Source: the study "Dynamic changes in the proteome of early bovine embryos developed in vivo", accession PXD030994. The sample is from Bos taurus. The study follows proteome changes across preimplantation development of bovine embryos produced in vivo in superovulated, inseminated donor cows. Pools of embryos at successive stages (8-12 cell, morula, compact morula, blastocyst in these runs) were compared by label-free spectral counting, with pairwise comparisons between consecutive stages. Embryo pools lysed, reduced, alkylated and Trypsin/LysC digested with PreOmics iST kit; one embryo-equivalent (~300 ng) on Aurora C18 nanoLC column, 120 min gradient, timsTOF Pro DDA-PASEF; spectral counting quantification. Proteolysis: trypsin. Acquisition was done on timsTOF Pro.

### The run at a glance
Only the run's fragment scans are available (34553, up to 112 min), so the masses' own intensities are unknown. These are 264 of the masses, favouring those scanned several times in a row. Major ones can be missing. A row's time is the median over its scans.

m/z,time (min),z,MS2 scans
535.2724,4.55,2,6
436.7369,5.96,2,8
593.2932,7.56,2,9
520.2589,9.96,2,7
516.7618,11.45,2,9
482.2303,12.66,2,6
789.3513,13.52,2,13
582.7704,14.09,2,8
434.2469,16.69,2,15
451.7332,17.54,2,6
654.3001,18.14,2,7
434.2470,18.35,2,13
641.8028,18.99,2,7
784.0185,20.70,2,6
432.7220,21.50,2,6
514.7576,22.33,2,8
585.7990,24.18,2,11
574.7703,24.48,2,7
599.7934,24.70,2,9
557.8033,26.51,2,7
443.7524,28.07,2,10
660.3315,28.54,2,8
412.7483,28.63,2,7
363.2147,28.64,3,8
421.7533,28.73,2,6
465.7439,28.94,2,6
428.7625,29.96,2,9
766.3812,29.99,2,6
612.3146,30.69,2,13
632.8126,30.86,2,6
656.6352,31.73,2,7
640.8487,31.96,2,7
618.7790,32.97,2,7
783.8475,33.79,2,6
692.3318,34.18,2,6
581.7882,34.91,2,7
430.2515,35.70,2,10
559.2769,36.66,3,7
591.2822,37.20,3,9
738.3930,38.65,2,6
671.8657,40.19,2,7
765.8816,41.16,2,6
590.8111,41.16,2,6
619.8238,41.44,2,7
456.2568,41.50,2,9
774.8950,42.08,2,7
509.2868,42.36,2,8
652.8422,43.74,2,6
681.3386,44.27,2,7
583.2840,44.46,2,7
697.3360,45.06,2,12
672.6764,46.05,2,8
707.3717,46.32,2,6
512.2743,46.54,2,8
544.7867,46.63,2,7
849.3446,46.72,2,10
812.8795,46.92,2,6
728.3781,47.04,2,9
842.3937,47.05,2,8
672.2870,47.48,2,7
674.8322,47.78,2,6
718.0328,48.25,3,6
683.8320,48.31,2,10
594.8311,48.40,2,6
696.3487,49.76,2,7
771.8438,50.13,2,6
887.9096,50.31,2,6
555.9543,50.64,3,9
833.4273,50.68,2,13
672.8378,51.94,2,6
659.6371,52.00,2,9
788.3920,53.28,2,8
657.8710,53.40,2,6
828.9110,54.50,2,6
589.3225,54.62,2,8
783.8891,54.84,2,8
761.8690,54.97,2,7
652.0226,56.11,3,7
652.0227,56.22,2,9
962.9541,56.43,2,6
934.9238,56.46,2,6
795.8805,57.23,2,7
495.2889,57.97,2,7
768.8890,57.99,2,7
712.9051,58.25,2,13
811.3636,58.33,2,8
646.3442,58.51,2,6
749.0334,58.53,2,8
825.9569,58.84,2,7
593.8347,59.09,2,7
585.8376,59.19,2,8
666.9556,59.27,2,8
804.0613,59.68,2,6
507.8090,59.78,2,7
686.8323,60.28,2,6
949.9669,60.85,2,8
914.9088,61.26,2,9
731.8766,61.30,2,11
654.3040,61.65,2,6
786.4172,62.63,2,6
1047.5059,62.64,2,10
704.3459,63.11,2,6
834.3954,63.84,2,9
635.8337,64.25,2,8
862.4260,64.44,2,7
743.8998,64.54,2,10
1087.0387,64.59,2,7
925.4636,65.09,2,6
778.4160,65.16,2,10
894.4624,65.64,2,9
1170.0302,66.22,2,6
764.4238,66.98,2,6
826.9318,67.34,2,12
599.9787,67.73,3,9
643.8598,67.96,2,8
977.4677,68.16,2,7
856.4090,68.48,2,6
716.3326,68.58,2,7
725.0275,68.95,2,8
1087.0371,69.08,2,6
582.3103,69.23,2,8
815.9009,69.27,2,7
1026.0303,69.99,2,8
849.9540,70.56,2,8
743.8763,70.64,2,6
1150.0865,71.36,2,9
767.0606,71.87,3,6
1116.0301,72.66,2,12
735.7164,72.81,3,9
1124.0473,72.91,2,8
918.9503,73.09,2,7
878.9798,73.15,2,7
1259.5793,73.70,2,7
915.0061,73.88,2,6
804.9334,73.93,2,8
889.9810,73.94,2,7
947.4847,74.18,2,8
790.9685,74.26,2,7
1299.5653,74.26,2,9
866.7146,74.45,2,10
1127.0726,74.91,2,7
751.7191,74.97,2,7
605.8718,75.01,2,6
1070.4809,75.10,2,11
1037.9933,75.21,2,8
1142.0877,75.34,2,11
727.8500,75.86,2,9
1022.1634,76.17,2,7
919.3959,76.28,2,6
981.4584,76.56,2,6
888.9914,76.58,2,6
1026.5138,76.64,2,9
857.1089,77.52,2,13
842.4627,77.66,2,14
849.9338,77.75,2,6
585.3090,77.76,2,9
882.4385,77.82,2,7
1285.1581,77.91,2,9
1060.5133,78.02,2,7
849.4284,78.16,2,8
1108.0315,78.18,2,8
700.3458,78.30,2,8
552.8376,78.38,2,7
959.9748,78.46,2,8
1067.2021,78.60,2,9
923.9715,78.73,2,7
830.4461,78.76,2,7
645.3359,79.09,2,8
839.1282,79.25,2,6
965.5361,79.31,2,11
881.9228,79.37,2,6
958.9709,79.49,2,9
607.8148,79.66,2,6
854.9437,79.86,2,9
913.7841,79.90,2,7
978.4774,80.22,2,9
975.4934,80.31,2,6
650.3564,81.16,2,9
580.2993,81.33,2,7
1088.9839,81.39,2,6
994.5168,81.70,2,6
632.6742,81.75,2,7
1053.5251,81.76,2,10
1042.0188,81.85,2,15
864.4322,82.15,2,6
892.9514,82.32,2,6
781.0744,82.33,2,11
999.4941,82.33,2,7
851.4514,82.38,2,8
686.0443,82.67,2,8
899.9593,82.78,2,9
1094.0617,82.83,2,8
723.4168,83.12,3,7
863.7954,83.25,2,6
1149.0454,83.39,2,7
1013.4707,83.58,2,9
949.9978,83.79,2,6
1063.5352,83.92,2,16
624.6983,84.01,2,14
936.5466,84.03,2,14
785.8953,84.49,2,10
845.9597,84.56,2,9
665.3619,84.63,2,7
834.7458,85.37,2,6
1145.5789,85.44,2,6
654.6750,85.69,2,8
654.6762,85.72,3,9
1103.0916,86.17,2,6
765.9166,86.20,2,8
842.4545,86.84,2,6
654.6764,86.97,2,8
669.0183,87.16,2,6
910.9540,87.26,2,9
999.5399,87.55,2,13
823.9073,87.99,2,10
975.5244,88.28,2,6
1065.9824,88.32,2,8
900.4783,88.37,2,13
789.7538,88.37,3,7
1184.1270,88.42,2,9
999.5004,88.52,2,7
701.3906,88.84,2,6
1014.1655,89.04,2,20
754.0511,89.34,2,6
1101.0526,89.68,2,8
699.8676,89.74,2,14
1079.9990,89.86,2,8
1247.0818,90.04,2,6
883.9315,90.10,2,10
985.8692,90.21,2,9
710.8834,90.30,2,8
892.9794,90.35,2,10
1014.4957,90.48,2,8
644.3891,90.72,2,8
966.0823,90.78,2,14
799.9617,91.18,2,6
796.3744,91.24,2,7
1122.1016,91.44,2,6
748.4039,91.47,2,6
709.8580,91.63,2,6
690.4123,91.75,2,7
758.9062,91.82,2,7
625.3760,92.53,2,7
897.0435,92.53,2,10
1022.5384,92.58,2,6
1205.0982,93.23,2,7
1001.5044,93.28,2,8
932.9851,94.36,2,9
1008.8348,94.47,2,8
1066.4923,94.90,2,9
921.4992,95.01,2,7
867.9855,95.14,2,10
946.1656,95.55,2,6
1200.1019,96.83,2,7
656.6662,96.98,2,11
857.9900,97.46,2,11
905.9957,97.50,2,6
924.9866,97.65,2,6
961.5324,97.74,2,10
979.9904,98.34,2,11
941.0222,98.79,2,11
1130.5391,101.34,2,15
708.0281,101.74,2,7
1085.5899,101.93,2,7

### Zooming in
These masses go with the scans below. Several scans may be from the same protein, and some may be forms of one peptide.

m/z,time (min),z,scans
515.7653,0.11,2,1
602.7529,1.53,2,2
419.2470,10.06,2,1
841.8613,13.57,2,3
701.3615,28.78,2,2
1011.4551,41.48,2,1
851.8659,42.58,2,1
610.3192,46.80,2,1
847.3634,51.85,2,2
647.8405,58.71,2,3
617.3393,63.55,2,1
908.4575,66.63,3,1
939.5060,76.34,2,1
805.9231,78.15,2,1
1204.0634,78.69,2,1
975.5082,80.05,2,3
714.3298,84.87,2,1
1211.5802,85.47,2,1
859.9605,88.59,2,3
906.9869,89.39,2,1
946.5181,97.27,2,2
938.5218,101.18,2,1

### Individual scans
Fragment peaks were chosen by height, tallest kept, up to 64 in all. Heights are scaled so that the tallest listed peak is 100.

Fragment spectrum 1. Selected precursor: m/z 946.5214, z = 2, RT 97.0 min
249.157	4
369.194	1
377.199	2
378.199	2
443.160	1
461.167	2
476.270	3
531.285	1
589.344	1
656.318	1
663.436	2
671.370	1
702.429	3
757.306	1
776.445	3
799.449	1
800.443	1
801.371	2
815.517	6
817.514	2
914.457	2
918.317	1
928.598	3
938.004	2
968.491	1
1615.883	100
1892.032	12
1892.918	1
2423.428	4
Identified fragments: {"y3": 377.199, "y4": 476.270, "y5": 589.344, "y6": 702.429, "y7": 815.517, "y8": 928.598, "y14": 1615.883, "a2": 249.157, "precursor-NH3++": 938.004, "precursor": 1892.032, "internal-PDTM[+15.9949]": 461.167}
Peptide matches:
  YIPDTM[+15.9949]NLILLLVTEK (good, 90%)
Source protein: Leucine-rich PPR motif-containing protein, mitochondrial (LRPPRC, A0AAA9SR44)

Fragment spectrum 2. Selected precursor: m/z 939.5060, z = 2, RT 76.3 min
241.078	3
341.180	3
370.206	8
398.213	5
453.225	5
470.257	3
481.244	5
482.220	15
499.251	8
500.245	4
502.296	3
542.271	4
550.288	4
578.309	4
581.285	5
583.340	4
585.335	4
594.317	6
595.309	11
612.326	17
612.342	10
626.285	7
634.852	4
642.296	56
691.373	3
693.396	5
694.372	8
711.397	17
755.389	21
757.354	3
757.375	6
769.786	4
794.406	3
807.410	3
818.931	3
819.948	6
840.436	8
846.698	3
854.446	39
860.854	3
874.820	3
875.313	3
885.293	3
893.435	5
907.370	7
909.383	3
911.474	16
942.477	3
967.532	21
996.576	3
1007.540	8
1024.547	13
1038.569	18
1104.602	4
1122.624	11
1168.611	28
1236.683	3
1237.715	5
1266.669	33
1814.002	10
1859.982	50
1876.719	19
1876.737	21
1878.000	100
Identified fragments: {"y3": 398.213, "y5": 642.296, "y6": 755.389, "y7": 854.446, "y8": 967.532, "y9": 1038.569, "y11": 1266.669, "y14++": 818.931, "b3": 370.206, "b4": 499.251, "b5": 612.326, "b6": 711.397, "b7": 840.436, "b8": 911.474, "b9": 1024.547, "b4-H2O": 481.244, "b4-NH3": 482.220, "b5-H2O": 594.317, "b5-NH3": 595.309, "b6-H2O": 693.396, "b6-NH3": 694.372, "b9-NH3": 1007.540, "precursor": 1878.000, "internal-QELV": 470.257}
Peptide matches:
  QIQELVEAIVLPM[+15.9949]NHK (firm, 99%)
Source protein: 26S proteasome regulatory subunit 6A (PSMC3, A0AAA9S9R4)

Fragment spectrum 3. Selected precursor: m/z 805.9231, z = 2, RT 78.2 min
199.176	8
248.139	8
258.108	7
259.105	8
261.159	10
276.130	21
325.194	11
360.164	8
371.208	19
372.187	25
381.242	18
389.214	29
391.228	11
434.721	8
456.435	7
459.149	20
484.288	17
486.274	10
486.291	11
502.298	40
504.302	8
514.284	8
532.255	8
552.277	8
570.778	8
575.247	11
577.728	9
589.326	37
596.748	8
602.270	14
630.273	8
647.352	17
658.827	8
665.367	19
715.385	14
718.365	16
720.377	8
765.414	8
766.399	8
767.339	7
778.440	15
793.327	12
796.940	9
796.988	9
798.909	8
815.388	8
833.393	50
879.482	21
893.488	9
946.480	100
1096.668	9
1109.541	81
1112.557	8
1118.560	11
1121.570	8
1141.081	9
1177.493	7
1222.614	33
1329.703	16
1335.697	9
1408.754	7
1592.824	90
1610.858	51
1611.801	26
Identified fragments: {"y6": 589.326, "y7": 718.365, "y8": 833.393, "y9": 946.480, "y11": 1222.614, "y12": 1335.697, "b2": 276.130, "b3": 389.214, "b4": 502.298, "b5": 665.367, "b6": 778.440, "b9": 1109.541, "y8-H2O": 815.388, "b2-NH3": 259.105, "b3-H2O": 371.208, "b3-NH3": 372.187, "b4-H2O": 484.288, "b5-H2O": 647.352, "a2": 248.139, "internal-FL": 261.159}
Peptide matches:
  QFLLYLDESNALGK (firm, 99%)
Source protein: General transcription factor IIH subunit 5 (GTF2H5, Q2T9Z5)

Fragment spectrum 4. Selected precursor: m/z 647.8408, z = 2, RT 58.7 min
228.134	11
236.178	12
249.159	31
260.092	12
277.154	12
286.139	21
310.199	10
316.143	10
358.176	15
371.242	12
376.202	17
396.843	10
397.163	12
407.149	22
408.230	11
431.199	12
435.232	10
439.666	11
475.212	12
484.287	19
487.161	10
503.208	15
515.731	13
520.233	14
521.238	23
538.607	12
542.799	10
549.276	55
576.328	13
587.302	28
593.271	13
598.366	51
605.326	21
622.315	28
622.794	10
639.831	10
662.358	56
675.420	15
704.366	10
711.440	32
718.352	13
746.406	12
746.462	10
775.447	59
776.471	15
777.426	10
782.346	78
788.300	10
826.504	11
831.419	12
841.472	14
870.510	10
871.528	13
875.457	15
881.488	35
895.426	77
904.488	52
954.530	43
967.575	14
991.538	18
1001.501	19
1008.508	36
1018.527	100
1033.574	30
Identified fragments: {"y3": 435.232, "y4": 549.276, "y5": 662.358, "y6": 775.447, "y7": 904.488, "y8": 1018.527, "b2": 277.154, "b4": 520.233, "b6": 746.406, "y5-CH4SO": 598.366, "y8-CH4SO": 954.530, "y8-NH3": 1001.501, "b4-NH3": 503.208, "a2": 249.159}
Peptide matches:
  LYNEIINLM[+15.9949]R (firm, 99%)
Source protein: Lipase (LIPA, A6H713)

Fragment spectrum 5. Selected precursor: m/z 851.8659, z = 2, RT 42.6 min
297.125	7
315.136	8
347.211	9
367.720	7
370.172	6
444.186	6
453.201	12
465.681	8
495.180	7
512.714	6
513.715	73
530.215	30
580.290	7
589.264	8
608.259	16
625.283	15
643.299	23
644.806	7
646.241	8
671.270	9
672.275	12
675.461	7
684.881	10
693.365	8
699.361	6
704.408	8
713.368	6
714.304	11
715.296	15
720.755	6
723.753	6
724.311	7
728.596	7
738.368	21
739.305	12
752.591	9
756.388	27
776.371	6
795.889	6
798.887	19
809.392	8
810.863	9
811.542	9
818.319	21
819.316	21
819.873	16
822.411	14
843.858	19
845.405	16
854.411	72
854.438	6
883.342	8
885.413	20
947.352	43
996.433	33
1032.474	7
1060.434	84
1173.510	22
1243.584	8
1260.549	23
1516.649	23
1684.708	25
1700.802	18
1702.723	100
Identified fragments: {"y3": 453.201, "y5": 671.270, "y6": 818.319, "y7": 947.352, "y8": 1060.434, "y9": 1173.510, "y10": 1260.549, "y13": 1516.649, "b4": 315.136, "b6": 530.215, "b7": 643.299, "b8": 756.388, "b9": 885.413, "b10": 1032.474, "y8-CH4SO": 996.433, "y12-H2O++": 714.304, "b4-H2O": 297.125, "b7-H2O": 625.283, "b8-H2O": 738.368, "precursor-CH4SO++": 819.873, "precursor": 1702.723, "y6 isotope": 819.316}
Peptide matches:
  GEAGQSLLEM[+15.9949]M[+15.9949]AYDR (firm, 99%)
Source protein: E3 SUMO-protein ligase RanBP2 (RANBP2, A0A3Q1LLS4)

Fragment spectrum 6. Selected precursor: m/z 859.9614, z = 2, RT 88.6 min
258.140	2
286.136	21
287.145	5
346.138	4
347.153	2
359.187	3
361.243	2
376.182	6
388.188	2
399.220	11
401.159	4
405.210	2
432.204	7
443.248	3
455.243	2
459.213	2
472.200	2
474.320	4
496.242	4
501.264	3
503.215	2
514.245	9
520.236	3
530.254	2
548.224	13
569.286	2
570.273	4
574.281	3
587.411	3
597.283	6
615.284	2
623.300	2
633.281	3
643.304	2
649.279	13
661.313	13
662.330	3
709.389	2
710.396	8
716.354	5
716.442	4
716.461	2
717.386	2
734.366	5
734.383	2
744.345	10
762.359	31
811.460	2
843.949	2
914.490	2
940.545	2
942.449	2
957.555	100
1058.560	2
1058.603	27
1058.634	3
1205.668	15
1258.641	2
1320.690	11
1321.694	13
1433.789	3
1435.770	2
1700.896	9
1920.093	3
Identified fragments: {"y3": 361.243, "y4": 474.320, "y5": 587.411, "y6": 716.461, "y9": 957.555, "y10": 1058.603, "y11": 1205.668, "y12": 1320.690, "y13": 1433.789, "y13++": 717.386, "b3": 286.136, "b4": 399.220, "b5": 514.245, "b6": 661.313, "b7": 762.359, "y9-NH3": 940.545, "b5-H2O": 496.242, "b6-H2O": 643.304, "b7-H2O": 744.345, "a3": 258.140, "a7": 734.366, "internal-IDF": 376.182, "internal-SELL": 443.248, "y12 isotope": 1321.694}
Peptide matches:
  DGIIDFTPGSELLITK (firm, 99%)
Source protein: Unconventional myosin-Ic (MYO1C, Q27966)

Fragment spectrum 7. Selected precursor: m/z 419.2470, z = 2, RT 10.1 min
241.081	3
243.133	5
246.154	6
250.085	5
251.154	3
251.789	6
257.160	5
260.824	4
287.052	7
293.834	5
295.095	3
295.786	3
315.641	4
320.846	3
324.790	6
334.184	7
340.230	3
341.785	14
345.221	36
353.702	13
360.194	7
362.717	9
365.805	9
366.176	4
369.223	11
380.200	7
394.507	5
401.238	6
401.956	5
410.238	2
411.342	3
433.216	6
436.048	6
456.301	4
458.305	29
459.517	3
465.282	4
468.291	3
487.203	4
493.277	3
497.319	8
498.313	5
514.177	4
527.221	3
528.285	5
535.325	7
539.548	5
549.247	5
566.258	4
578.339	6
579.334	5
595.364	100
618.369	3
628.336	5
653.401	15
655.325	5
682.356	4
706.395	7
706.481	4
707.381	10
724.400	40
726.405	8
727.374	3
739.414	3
Identified fragments: {"y3": 345.221, "y4": 458.305, "y5": 595.364, "y6": 724.400, "b2": 243.133, "b4": 493.277, "y2-NH3": 257.160, "y5-NH3": 578.339, "y6-H2O": 706.395, "y6-NH3": 707.381, "y6-H2O++": 353.702, "a4": 465.282, "precursor-H2O++": 410.238}
Peptide matches:
  IEHLAVR (firm, 98%)
Source protein: E3 SUMO-protein ligase RanBP2 (RANBP2, A0A3Q1LLS4)

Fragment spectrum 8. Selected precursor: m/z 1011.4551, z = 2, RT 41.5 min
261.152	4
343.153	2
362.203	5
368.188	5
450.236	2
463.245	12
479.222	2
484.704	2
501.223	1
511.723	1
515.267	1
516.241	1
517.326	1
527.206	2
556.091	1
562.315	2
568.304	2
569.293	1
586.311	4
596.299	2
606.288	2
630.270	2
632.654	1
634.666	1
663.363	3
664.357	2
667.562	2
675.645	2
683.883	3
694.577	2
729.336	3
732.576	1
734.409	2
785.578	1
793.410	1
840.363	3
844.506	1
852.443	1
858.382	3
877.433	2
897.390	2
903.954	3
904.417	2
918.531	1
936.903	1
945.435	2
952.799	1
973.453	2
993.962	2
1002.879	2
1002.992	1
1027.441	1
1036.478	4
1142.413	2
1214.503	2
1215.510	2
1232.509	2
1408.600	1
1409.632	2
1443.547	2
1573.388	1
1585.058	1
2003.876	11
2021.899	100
Identified fragments: {"y3": 261.152, "y4": 362.203, "y5": 463.245, "y6": 562.315, "y7": 663.363, "y10": 1036.478, "y13": 1408.600, "b6": 501.223, "b8": 729.336, "b9": 858.382, "y9-NH3": 904.417, "y18-H2O++": 945.435, "b5-H2O": 368.188, "b7-H2O": 596.299, "b9-H2O": 840.363, "b14-NH3": 1443.547, "precursor": 2021.899}
Peptide matches:
  GGTVADLDEQDEETVTTGGK (firm, 99%)
Source protein: SWI/SNF related, matrix associated, actin dependent regulator of chromatin subfamily c member 1 (SMARCC1, F1MYU1)

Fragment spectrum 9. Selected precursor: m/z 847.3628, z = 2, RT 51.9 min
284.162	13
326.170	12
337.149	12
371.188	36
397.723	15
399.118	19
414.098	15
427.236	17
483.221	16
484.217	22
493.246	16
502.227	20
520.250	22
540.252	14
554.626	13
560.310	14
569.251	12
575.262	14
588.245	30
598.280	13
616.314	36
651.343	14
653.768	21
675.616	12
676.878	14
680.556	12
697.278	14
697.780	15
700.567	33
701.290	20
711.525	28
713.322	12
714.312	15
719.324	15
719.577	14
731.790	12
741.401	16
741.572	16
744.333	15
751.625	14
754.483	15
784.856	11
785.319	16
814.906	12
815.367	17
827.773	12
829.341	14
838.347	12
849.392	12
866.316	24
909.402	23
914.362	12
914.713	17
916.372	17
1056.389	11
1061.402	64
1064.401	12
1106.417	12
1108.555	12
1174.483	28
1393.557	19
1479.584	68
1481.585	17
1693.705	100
Identified fragments: {"y5": 569.251, "y7": 785.319, "y8": 914.362, "y9": 1061.402, "y10": 1174.483, "y13": 1479.584, "b8": 909.402, "y13-NH3++": 731.790, "b3-H2O": 284.162, "b4-H2O": 371.188, "b5-H2O": 502.227, "precursor-CH4SO++": 815.367, "precursor-H2O++": 838.347, "precursor": 1693.705}
Peptide matches:
  TLSSMIM[+15.9949]EDTSGDYK (good, 90%)
Source protein: Annexin A8 (ANXA8, Q95L54)

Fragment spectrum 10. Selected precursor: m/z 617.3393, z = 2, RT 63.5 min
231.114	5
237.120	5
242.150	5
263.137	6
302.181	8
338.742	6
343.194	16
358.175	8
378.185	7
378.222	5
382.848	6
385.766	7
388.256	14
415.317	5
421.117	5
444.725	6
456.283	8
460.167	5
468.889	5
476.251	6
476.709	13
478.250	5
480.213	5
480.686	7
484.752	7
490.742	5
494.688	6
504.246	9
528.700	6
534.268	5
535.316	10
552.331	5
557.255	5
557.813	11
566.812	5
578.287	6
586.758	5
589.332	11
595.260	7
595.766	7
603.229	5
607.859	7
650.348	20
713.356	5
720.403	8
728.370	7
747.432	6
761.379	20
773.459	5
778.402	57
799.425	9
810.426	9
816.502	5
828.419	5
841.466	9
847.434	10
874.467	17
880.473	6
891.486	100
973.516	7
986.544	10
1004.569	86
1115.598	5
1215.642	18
Identified fragments: {"y3": 388.256, "y4": 535.316, "y5": 650.348, "y6": 778.402, "y7": 891.486, "y8": 1004.569, "y9++": 566.812, "b3": 343.194, "b4": 456.283, "y6-NH3": 761.379, "y7-NH3": 874.467, "y8-H2O": 986.544, "y9-NH3": 1115.598, "y9-H2O++": 557.813, "b7-H2O": 828.419, "internal-QI": 242.150}
Peptide matches:
  TQIIQDFLQK (firm, 99%)
Source protein: DNA ligase (LIG3, F1MQY1)

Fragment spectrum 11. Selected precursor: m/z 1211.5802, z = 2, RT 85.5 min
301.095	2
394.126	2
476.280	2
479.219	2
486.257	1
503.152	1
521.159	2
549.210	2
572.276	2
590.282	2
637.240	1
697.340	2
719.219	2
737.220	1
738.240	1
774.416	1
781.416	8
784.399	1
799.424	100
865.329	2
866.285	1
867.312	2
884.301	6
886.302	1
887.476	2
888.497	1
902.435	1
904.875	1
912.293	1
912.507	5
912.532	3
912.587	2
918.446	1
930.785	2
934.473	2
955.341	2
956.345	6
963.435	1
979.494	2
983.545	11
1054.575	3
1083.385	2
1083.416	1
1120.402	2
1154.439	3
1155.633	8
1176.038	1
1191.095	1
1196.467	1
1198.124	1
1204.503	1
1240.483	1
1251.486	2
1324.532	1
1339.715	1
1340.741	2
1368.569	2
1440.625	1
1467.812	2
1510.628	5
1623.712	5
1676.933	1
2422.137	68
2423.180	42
Identified fragments: {"y4": 476.280, "y7": 799.424, "y8": 912.507, "y9": 983.545, "y10": 1054.575, "y11": 1155.633, "y14": 1467.812, "y22++": 1176.038, "b5": 521.159, "b8": 884.301, "b9": 955.341, "b10": 1083.416, "b11": 1154.439, "b13": 1368.569, "b15": 1510.628, "b16": 1623.712, "y7-H2O": 781.416, "b3-H2O": 301.095, "b5-H2O": 503.152, "b7-H2O": 719.219, "b8-H2O": 866.285, "precursor": 2422.137}
Peptide matches:
  ASC[+57.0215]SDSEFAQALTAALPPESLTR (firm, 99%)
Source protein: MICOS complex subunit MIC60 (IMMT, F1MXX0)

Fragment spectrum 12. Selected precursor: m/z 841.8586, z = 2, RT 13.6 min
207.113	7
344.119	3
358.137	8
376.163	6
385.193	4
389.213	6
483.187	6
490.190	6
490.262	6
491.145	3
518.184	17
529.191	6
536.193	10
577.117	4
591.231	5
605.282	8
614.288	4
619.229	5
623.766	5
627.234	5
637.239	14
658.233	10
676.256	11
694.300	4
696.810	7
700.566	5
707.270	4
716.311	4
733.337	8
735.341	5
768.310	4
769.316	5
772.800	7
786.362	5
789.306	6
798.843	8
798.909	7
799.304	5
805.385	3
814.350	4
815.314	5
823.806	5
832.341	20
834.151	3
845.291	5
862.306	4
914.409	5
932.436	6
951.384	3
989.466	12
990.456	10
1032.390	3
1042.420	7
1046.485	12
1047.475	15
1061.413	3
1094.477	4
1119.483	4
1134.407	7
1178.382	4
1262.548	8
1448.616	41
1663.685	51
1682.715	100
Identified fragments: {"y4": 389.213, "y5": 490.262, "y6": 605.282, "y7": 733.337, "y9": 932.436, "y10": 989.466, "y11": 1046.485, "y13": 1262.548, "y15": 1448.616, "b5": 536.193, "b6": 637.239, "y7-NH3": 716.311, "y8-H2O": 786.362, "y9-H2O": 914.409, "b5-H2O": 518.184, "b6-H2O": 619.229, "b7-H2O": 676.256, "b9-NH3": 862.306, "b11-NH3": 1061.413, "a2": 207.113, "precursor": 1682.715}
Peptide matches:
  SFGEDTGGQAQDTGGQK (firm, 99%)
Source protein: E3 SUMO-protein ligase RanBP2 (RANBP2, A0A3Q1LLS4)

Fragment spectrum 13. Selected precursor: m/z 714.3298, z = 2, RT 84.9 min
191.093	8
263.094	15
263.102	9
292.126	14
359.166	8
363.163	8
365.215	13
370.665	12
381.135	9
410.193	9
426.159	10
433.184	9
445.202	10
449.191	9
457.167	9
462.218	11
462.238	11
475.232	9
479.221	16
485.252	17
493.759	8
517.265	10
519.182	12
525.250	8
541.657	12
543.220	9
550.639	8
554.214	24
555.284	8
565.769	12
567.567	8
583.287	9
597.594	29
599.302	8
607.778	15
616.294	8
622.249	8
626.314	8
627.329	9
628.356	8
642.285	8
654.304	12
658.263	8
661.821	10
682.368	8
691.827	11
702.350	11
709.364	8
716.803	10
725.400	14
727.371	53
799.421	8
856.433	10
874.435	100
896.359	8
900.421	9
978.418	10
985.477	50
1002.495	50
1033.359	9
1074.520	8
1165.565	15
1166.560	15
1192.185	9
Identified fragments: {"y3": 365.215, "y5": 626.314, "y6": 727.371, "y7": 874.435, "y8": 1002.495, "y9": 1165.565, "y9++": 583.287, "b2": 263.102, "b3": 426.159, "b4": 554.214, "y4-NH3": 462.238, "y6-H2O": 709.364, "y7-H2O": 856.433, "y8-NH3": 985.477, "internal-YQ": 292.126, "internal-TFN": 363.163, "y9 isotope": 1166.560}
Peptide matches:
  DFYQFTFNFAK (firm, 99%)
Source protein: DCN1-like protein (DCUN1D1, A0A3Q1MAB7)

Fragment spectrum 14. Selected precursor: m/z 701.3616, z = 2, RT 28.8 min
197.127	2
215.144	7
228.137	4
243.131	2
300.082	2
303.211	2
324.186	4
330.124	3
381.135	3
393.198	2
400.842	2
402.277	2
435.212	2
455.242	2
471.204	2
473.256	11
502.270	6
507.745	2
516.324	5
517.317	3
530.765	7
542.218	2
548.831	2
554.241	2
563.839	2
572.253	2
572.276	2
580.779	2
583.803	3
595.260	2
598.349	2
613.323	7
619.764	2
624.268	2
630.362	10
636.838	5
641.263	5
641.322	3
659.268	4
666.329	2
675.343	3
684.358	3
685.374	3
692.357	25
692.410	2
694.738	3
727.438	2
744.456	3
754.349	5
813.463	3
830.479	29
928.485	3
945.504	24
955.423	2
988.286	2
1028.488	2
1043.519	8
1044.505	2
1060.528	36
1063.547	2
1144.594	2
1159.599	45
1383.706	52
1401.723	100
Identified fragments: {"y2": 303.211, "y3": 402.277, "y4": 516.324, "y5": 630.362, "y7": 830.479, "y8": 945.504, "y8++": 473.256, "y9": 1060.528, "y9++": 530.765, "y10": 1159.599, "y11++": 636.838, "b2": 243.131, "b5": 572.253, "y8-NH3": 928.485, "b3-H2O": 324.186, "b5-H2O": 554.241, "b6-H2O": 641.263, "b7-H2O": 754.349, "precursor-H2O++": 692.357, "precursor": 1401.723, "internal-VDD": 330.124}
Peptide matches:
  ELVDDSINNVRK (firm, 99%)
Source protein: Protein-L-isoaspartate(D-aspartate) O-methyltransferase (PCMT1, P15246)

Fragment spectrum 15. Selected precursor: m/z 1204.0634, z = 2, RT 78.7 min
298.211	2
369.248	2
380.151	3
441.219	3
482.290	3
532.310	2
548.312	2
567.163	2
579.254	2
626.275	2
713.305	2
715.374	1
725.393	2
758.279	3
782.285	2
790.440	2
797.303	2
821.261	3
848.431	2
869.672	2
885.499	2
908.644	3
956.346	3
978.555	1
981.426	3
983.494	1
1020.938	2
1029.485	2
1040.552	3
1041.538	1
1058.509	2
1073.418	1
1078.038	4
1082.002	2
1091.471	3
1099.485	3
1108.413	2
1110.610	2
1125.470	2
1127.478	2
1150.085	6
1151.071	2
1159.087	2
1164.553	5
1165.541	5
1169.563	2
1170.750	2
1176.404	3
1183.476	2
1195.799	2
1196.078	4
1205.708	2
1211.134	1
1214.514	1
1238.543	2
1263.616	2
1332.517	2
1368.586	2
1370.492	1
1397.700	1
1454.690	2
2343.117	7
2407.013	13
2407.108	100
Identified fragments: {"y3": 441.219, "y10": 1040.552, "y13": 1397.700, "b3": 298.211, "b4": 369.248, "b5": 532.310, "b10": 1125.470, "b11": 1238.543, "y20-H2O++": 1082.002}
Peptide matches:
  LIAAYC[+57.0215]NM[+15.9949]GDIEGASTILGFM[+15.9949]K (good, 90%)
Source protein: Leucine-rich PPR motif-containing protein, mitochondrial (LRPPRC, A0AAA9SR44)

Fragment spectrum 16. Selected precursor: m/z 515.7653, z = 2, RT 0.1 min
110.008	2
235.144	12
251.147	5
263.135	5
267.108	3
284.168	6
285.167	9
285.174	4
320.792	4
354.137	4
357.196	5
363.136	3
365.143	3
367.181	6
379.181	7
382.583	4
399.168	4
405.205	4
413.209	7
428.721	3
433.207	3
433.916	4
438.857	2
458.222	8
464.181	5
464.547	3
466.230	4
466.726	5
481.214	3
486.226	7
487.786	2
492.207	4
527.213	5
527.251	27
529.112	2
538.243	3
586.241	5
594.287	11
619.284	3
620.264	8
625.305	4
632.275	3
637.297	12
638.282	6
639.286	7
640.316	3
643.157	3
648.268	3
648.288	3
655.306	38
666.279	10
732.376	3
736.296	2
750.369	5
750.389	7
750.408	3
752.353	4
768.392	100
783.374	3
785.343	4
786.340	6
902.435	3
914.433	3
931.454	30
Identified fragments: {"y2": 284.168, "y3": 413.209, "y4": 527.251, "y5": 655.306, "y6": 768.392, "y7": 931.454, "y7++": 466.230, "b2": 263.135, "y5-H2O": 637.297, "y5-NH3": 638.282, "y6-H2O": 750.389, "y7-NH3": 914.433, "a2": 235.144, "internal-YLQ": 405.205}
Peptide matches:
  VYLQNEHK (firm, 99%)
Source protein: Leucine-rich PPR motif-containing protein, mitochondrial (LRPPRC, A0AAA9SR44)

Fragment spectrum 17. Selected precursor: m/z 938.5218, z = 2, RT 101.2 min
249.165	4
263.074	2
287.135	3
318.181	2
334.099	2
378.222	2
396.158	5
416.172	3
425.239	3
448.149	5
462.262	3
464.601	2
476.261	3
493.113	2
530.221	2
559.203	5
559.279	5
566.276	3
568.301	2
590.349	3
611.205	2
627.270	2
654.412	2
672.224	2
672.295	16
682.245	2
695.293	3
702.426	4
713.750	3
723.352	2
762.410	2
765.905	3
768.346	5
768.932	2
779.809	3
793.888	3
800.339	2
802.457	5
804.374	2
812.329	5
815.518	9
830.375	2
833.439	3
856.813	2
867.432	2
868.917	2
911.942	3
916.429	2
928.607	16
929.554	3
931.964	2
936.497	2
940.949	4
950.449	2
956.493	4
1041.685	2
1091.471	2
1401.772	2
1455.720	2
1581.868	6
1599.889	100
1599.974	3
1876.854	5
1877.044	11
Compared with scan 1, the neutral mass is about 16.00 Da lighter. Shared peaks include scan 1's y7 and y8. Shifted by that mass: scan 1's y14 to 1599.889.
Identified fragments: {"y7": 815.518, "y8": 928.607, "y9": 1041.685, "y14": 1599.889, "y14-H2O": 1581.868, "internal-PDTMNL": 672.295}
Peptide matches:
  YIPDTMNLILLLVTEK (good, 90%)
Source protein: Leucine-rich PPR motif-containing protein, mitochondrial (LRPPRC, A0AAA9SR44)

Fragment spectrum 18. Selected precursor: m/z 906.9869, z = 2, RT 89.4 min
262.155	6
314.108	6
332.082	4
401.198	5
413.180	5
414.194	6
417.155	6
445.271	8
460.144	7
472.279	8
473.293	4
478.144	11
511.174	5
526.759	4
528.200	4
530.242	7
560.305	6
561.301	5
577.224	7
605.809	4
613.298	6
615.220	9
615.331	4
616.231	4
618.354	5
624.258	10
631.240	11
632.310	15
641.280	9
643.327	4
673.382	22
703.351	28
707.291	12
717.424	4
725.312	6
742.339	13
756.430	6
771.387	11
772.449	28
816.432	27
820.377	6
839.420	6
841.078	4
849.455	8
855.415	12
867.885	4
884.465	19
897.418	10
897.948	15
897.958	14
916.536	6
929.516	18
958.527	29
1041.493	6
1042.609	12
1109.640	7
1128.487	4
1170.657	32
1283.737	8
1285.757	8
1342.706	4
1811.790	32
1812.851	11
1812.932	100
Identified fragments: {"y4": 472.279, "y5": 632.310, "y6": 703.351, "y7": 816.432, "y8": 929.516, "y9": 1042.609, "y10": 1170.657, "y11": 1283.737, "b5": 530.242, "b6": 643.327, "b7": 771.387, "b8": 884.465, "a6": 615.331, "internal-DTAL": 401.198, "internal-EDTA": 417.155}
Peptide matches:
  LEDTALQILLAC[+57.0215]PISR (firm, 99%)
Source protein: Leucine-rich PPR motif-containing protein, mitochondrial (LRPPRC, A0AAA9SR44)

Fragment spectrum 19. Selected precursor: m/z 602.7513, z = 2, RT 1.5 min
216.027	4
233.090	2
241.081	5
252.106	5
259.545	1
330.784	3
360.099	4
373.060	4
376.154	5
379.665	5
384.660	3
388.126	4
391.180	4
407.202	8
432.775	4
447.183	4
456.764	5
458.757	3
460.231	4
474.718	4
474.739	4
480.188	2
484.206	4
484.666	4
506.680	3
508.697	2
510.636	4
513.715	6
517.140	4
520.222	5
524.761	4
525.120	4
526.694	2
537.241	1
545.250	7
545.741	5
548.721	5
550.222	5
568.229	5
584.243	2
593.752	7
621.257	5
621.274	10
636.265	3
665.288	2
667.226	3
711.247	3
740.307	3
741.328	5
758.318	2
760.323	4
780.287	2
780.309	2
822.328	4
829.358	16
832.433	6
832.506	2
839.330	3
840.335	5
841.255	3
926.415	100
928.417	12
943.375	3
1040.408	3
Identified fragments: {"y3": 391.180, "y4": 520.222, "y5": 621.274, "y6": 758.318, "y6++": 379.665, "y7": 829.358, "y8": 926.415, "y9++": 545.250, "b3": 376.154, "b4": 447.183, "b5": 584.243, "b8": 943.375, "y6-H2O": 740.307, "b9-H2O": 1040.408, "precursor-H2O++": 593.752, "internal-PAHT": 407.202, "internal-PAHTEE": 665.288}
Peptide matches:
  DYPAHTEEDK (firm, 99%)
Source protein: Regulator of microtubule dynamics protein 1 (RMDN1, Q32KL4)

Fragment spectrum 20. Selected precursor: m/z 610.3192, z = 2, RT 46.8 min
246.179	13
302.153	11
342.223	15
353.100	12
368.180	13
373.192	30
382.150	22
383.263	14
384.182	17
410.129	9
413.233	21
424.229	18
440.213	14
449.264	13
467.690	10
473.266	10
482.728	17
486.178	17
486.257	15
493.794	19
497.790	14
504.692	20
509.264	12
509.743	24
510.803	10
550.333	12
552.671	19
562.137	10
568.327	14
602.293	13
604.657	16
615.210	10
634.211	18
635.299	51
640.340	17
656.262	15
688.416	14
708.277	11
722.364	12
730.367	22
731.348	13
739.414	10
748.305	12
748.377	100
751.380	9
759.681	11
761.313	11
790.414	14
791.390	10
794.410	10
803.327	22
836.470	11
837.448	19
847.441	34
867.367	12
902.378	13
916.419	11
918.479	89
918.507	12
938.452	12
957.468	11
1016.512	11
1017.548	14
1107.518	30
Identified fragments: {"y5": 635.299, "y6": 748.377, "y7": 847.441, "y7++": 424.229, "y8": 918.479, "y9": 1017.548, "b3": 302.153, "b4": 373.192, "y6-H2O": 730.367, "y6-NH3": 731.348, "internal-VAVL": 383.263}
Peptide matches:
  MAVAVLEETTR (firm, 99%)
Source protein: E3 SUMO-protein ligase RanBP2 (RANBP2, A0A3Q1LLS4)

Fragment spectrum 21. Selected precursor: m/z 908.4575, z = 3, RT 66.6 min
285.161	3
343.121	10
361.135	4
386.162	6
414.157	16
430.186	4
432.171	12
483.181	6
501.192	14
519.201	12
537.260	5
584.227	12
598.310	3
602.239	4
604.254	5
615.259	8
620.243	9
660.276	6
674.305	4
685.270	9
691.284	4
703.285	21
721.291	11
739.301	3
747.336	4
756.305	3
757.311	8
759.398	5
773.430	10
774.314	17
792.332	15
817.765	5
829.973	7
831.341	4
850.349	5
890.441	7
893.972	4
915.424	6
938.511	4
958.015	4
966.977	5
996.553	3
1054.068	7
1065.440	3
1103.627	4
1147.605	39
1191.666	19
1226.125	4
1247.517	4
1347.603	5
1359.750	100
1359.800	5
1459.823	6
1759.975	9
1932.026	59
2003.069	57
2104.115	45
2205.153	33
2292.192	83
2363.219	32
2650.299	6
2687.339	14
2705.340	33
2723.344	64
Identified fragments: {"y10": 1191.666, "y12": 1359.750, "y14++": 773.430, "y15++": 829.973, "y16": 1759.975, "y18": 1932.026, "y19": 2003.069, "y20": 2104.115, "y21": 2205.153, "y22": 2292.192, "y23": 2363.219, "b4": 361.135, "b5": 432.171, "b6": 519.201, "b7": 620.243, "b8": 721.291, "b9": 792.332, "b12": 1065.440, "y18-NH3++": 958.015, "b4-H2O": 343.121, "b5-H2O": 414.157, "b6-H2O": 501.192, "b7-H2O": 602.239, "b8-H2O": 703.285, "b9-H2O": 774.314, "b10-H2O": 831.341, "b14-H2O": 1247.517, "precursor": 2723.344}
Peptide matches:
  GDTSASTTAGDTLSVPAPVVQHEELIK (good, 90%)
Source protein: MICOS complex subunit MIC60 (IMMT, F1MXX0)

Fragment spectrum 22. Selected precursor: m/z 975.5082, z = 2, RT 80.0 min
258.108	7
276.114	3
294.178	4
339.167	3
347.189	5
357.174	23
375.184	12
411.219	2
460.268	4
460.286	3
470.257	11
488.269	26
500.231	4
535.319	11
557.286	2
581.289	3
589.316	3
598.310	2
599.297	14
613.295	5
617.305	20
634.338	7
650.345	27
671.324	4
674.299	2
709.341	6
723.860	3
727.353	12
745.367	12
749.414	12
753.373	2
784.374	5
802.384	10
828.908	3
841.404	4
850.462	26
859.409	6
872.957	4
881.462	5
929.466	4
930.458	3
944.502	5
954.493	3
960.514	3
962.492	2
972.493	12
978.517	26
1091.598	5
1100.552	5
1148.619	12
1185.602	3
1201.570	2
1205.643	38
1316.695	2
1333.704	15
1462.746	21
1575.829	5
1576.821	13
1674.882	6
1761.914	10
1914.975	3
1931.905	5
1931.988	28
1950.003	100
Identified fragments: {"y2": 294.178, "y4": 535.319, "y5": 650.345, "y6": 749.414, "y7": 850.462, "y8": 978.517, "y9": 1091.598, "y10": 1148.619, "y11": 1205.643, "y12": 1333.704, "y13": 1462.746, "y14": 1575.829, "y15": 1674.882, "y16": 1761.914, "y16++": 881.462, "b3": 276.114, "b4": 375.184, "b5": 488.269, "b6": 617.305, "b7": 745.367, "b8": 802.384, "b9": 859.409, "b10": 972.493, "b11": 1100.552, "y8-H2O": 960.514, "y16-NH3++": 872.957, "b3-H2O": 258.108, "b4-H2O": 357.174, "b5-H2O": 470.257, "b6-H2O": 599.297, "b7-H2O": 727.353, "b8-H2O": 784.374, "b9-H2O": 841.404, "b10-H2O": 954.493, "a4": 347.189, "a6": 589.316, "a10": 944.502, "precursor": 1950.003}
Peptide matches:
  STSVIEQGGIQTVDQLFK (firm, 99%)
Source protein: Programmed cell death 6-interacting protein (PDCD6IP, E1BKM4)

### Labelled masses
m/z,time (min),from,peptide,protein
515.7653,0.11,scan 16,VYLQNEHK,LRPPRC
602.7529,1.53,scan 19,DYPAHTEEDK,RMDN1
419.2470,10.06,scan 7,IEHLAVR,RANBP2
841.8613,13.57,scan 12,SFGEDTGGQAQDTGGQK,RANBP2
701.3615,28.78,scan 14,ELVDDSINNVRK,PCMT1
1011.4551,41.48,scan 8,GGTVADLDEQDEETVTTGGK,SMARCC1
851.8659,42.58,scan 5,GEAGQSLLEM[+15.9949]M[+15.9949]AYDR,RANBP2
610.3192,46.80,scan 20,MAVAVLEETTR,RANBP2
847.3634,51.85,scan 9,TLSSMIM[+15.9949]EDTSGDYK,ANXA8
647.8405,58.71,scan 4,LYNEIINLM[+15.9949]R,LIPA
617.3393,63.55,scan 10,TQIIQDFLQK,LIG3
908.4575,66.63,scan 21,GDTSASTTAGDTLSVPAPVVQHEELIK,IMMT
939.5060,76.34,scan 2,QIQELVEAIVLPM[+15.9949]NHK,PSMC3
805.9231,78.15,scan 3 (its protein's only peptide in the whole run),QFLLYLDESNALGK,GTF2H5 (rests on one peptide)
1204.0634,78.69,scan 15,LIAAYC[+57.0215]NM[+15.9949]GDIEGASTILGFM[+15.9949]K,LRPPRC
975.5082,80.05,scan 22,STSVIEQGGIQTVDQLFK,PDCD6IP
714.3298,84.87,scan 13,DFYQFTFNFAK,DCUN1D1
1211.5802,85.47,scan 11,ASC[+57.0215]SDSEFAQALTAALPPESLTR,IMMT
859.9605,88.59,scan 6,DGIIDFTPGSELLITK,MYO1C
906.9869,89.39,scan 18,LEDTALQILLAC[+57.0215]PISR,LRPPRC
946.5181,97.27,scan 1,YIPDTM[+15.9949]NLILLLVTEK,LRPPRC
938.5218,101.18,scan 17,YIPDTMNLILLLVTEK,LRPPRC

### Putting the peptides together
- Scans 1, 15, 16, 17 and 18: 4 peptides of Leucine-rich PPR motif-containing protein, mitochondrial (LRPPRC, A0AAA9SR44). These scans cover residues 172-179, 204-225 and 335-366 of its 1404 residues.
- Scans 5, 7, 12 and 20: 4 peptides of E3 SUMO-protein ligase RanBP2 (RANBP2, A0A3Q1LLS4). These scans cover residues 418-432, 1812-1828, 2313-2319 and 2364-2374 of its 3117 residues.
- Scans 11 and 21: 2 peptides of MICOS complex subunit MIC60 (IMMT, F1MXX0). These scans cover residues 133-159 and 585-607 of its 749 residues.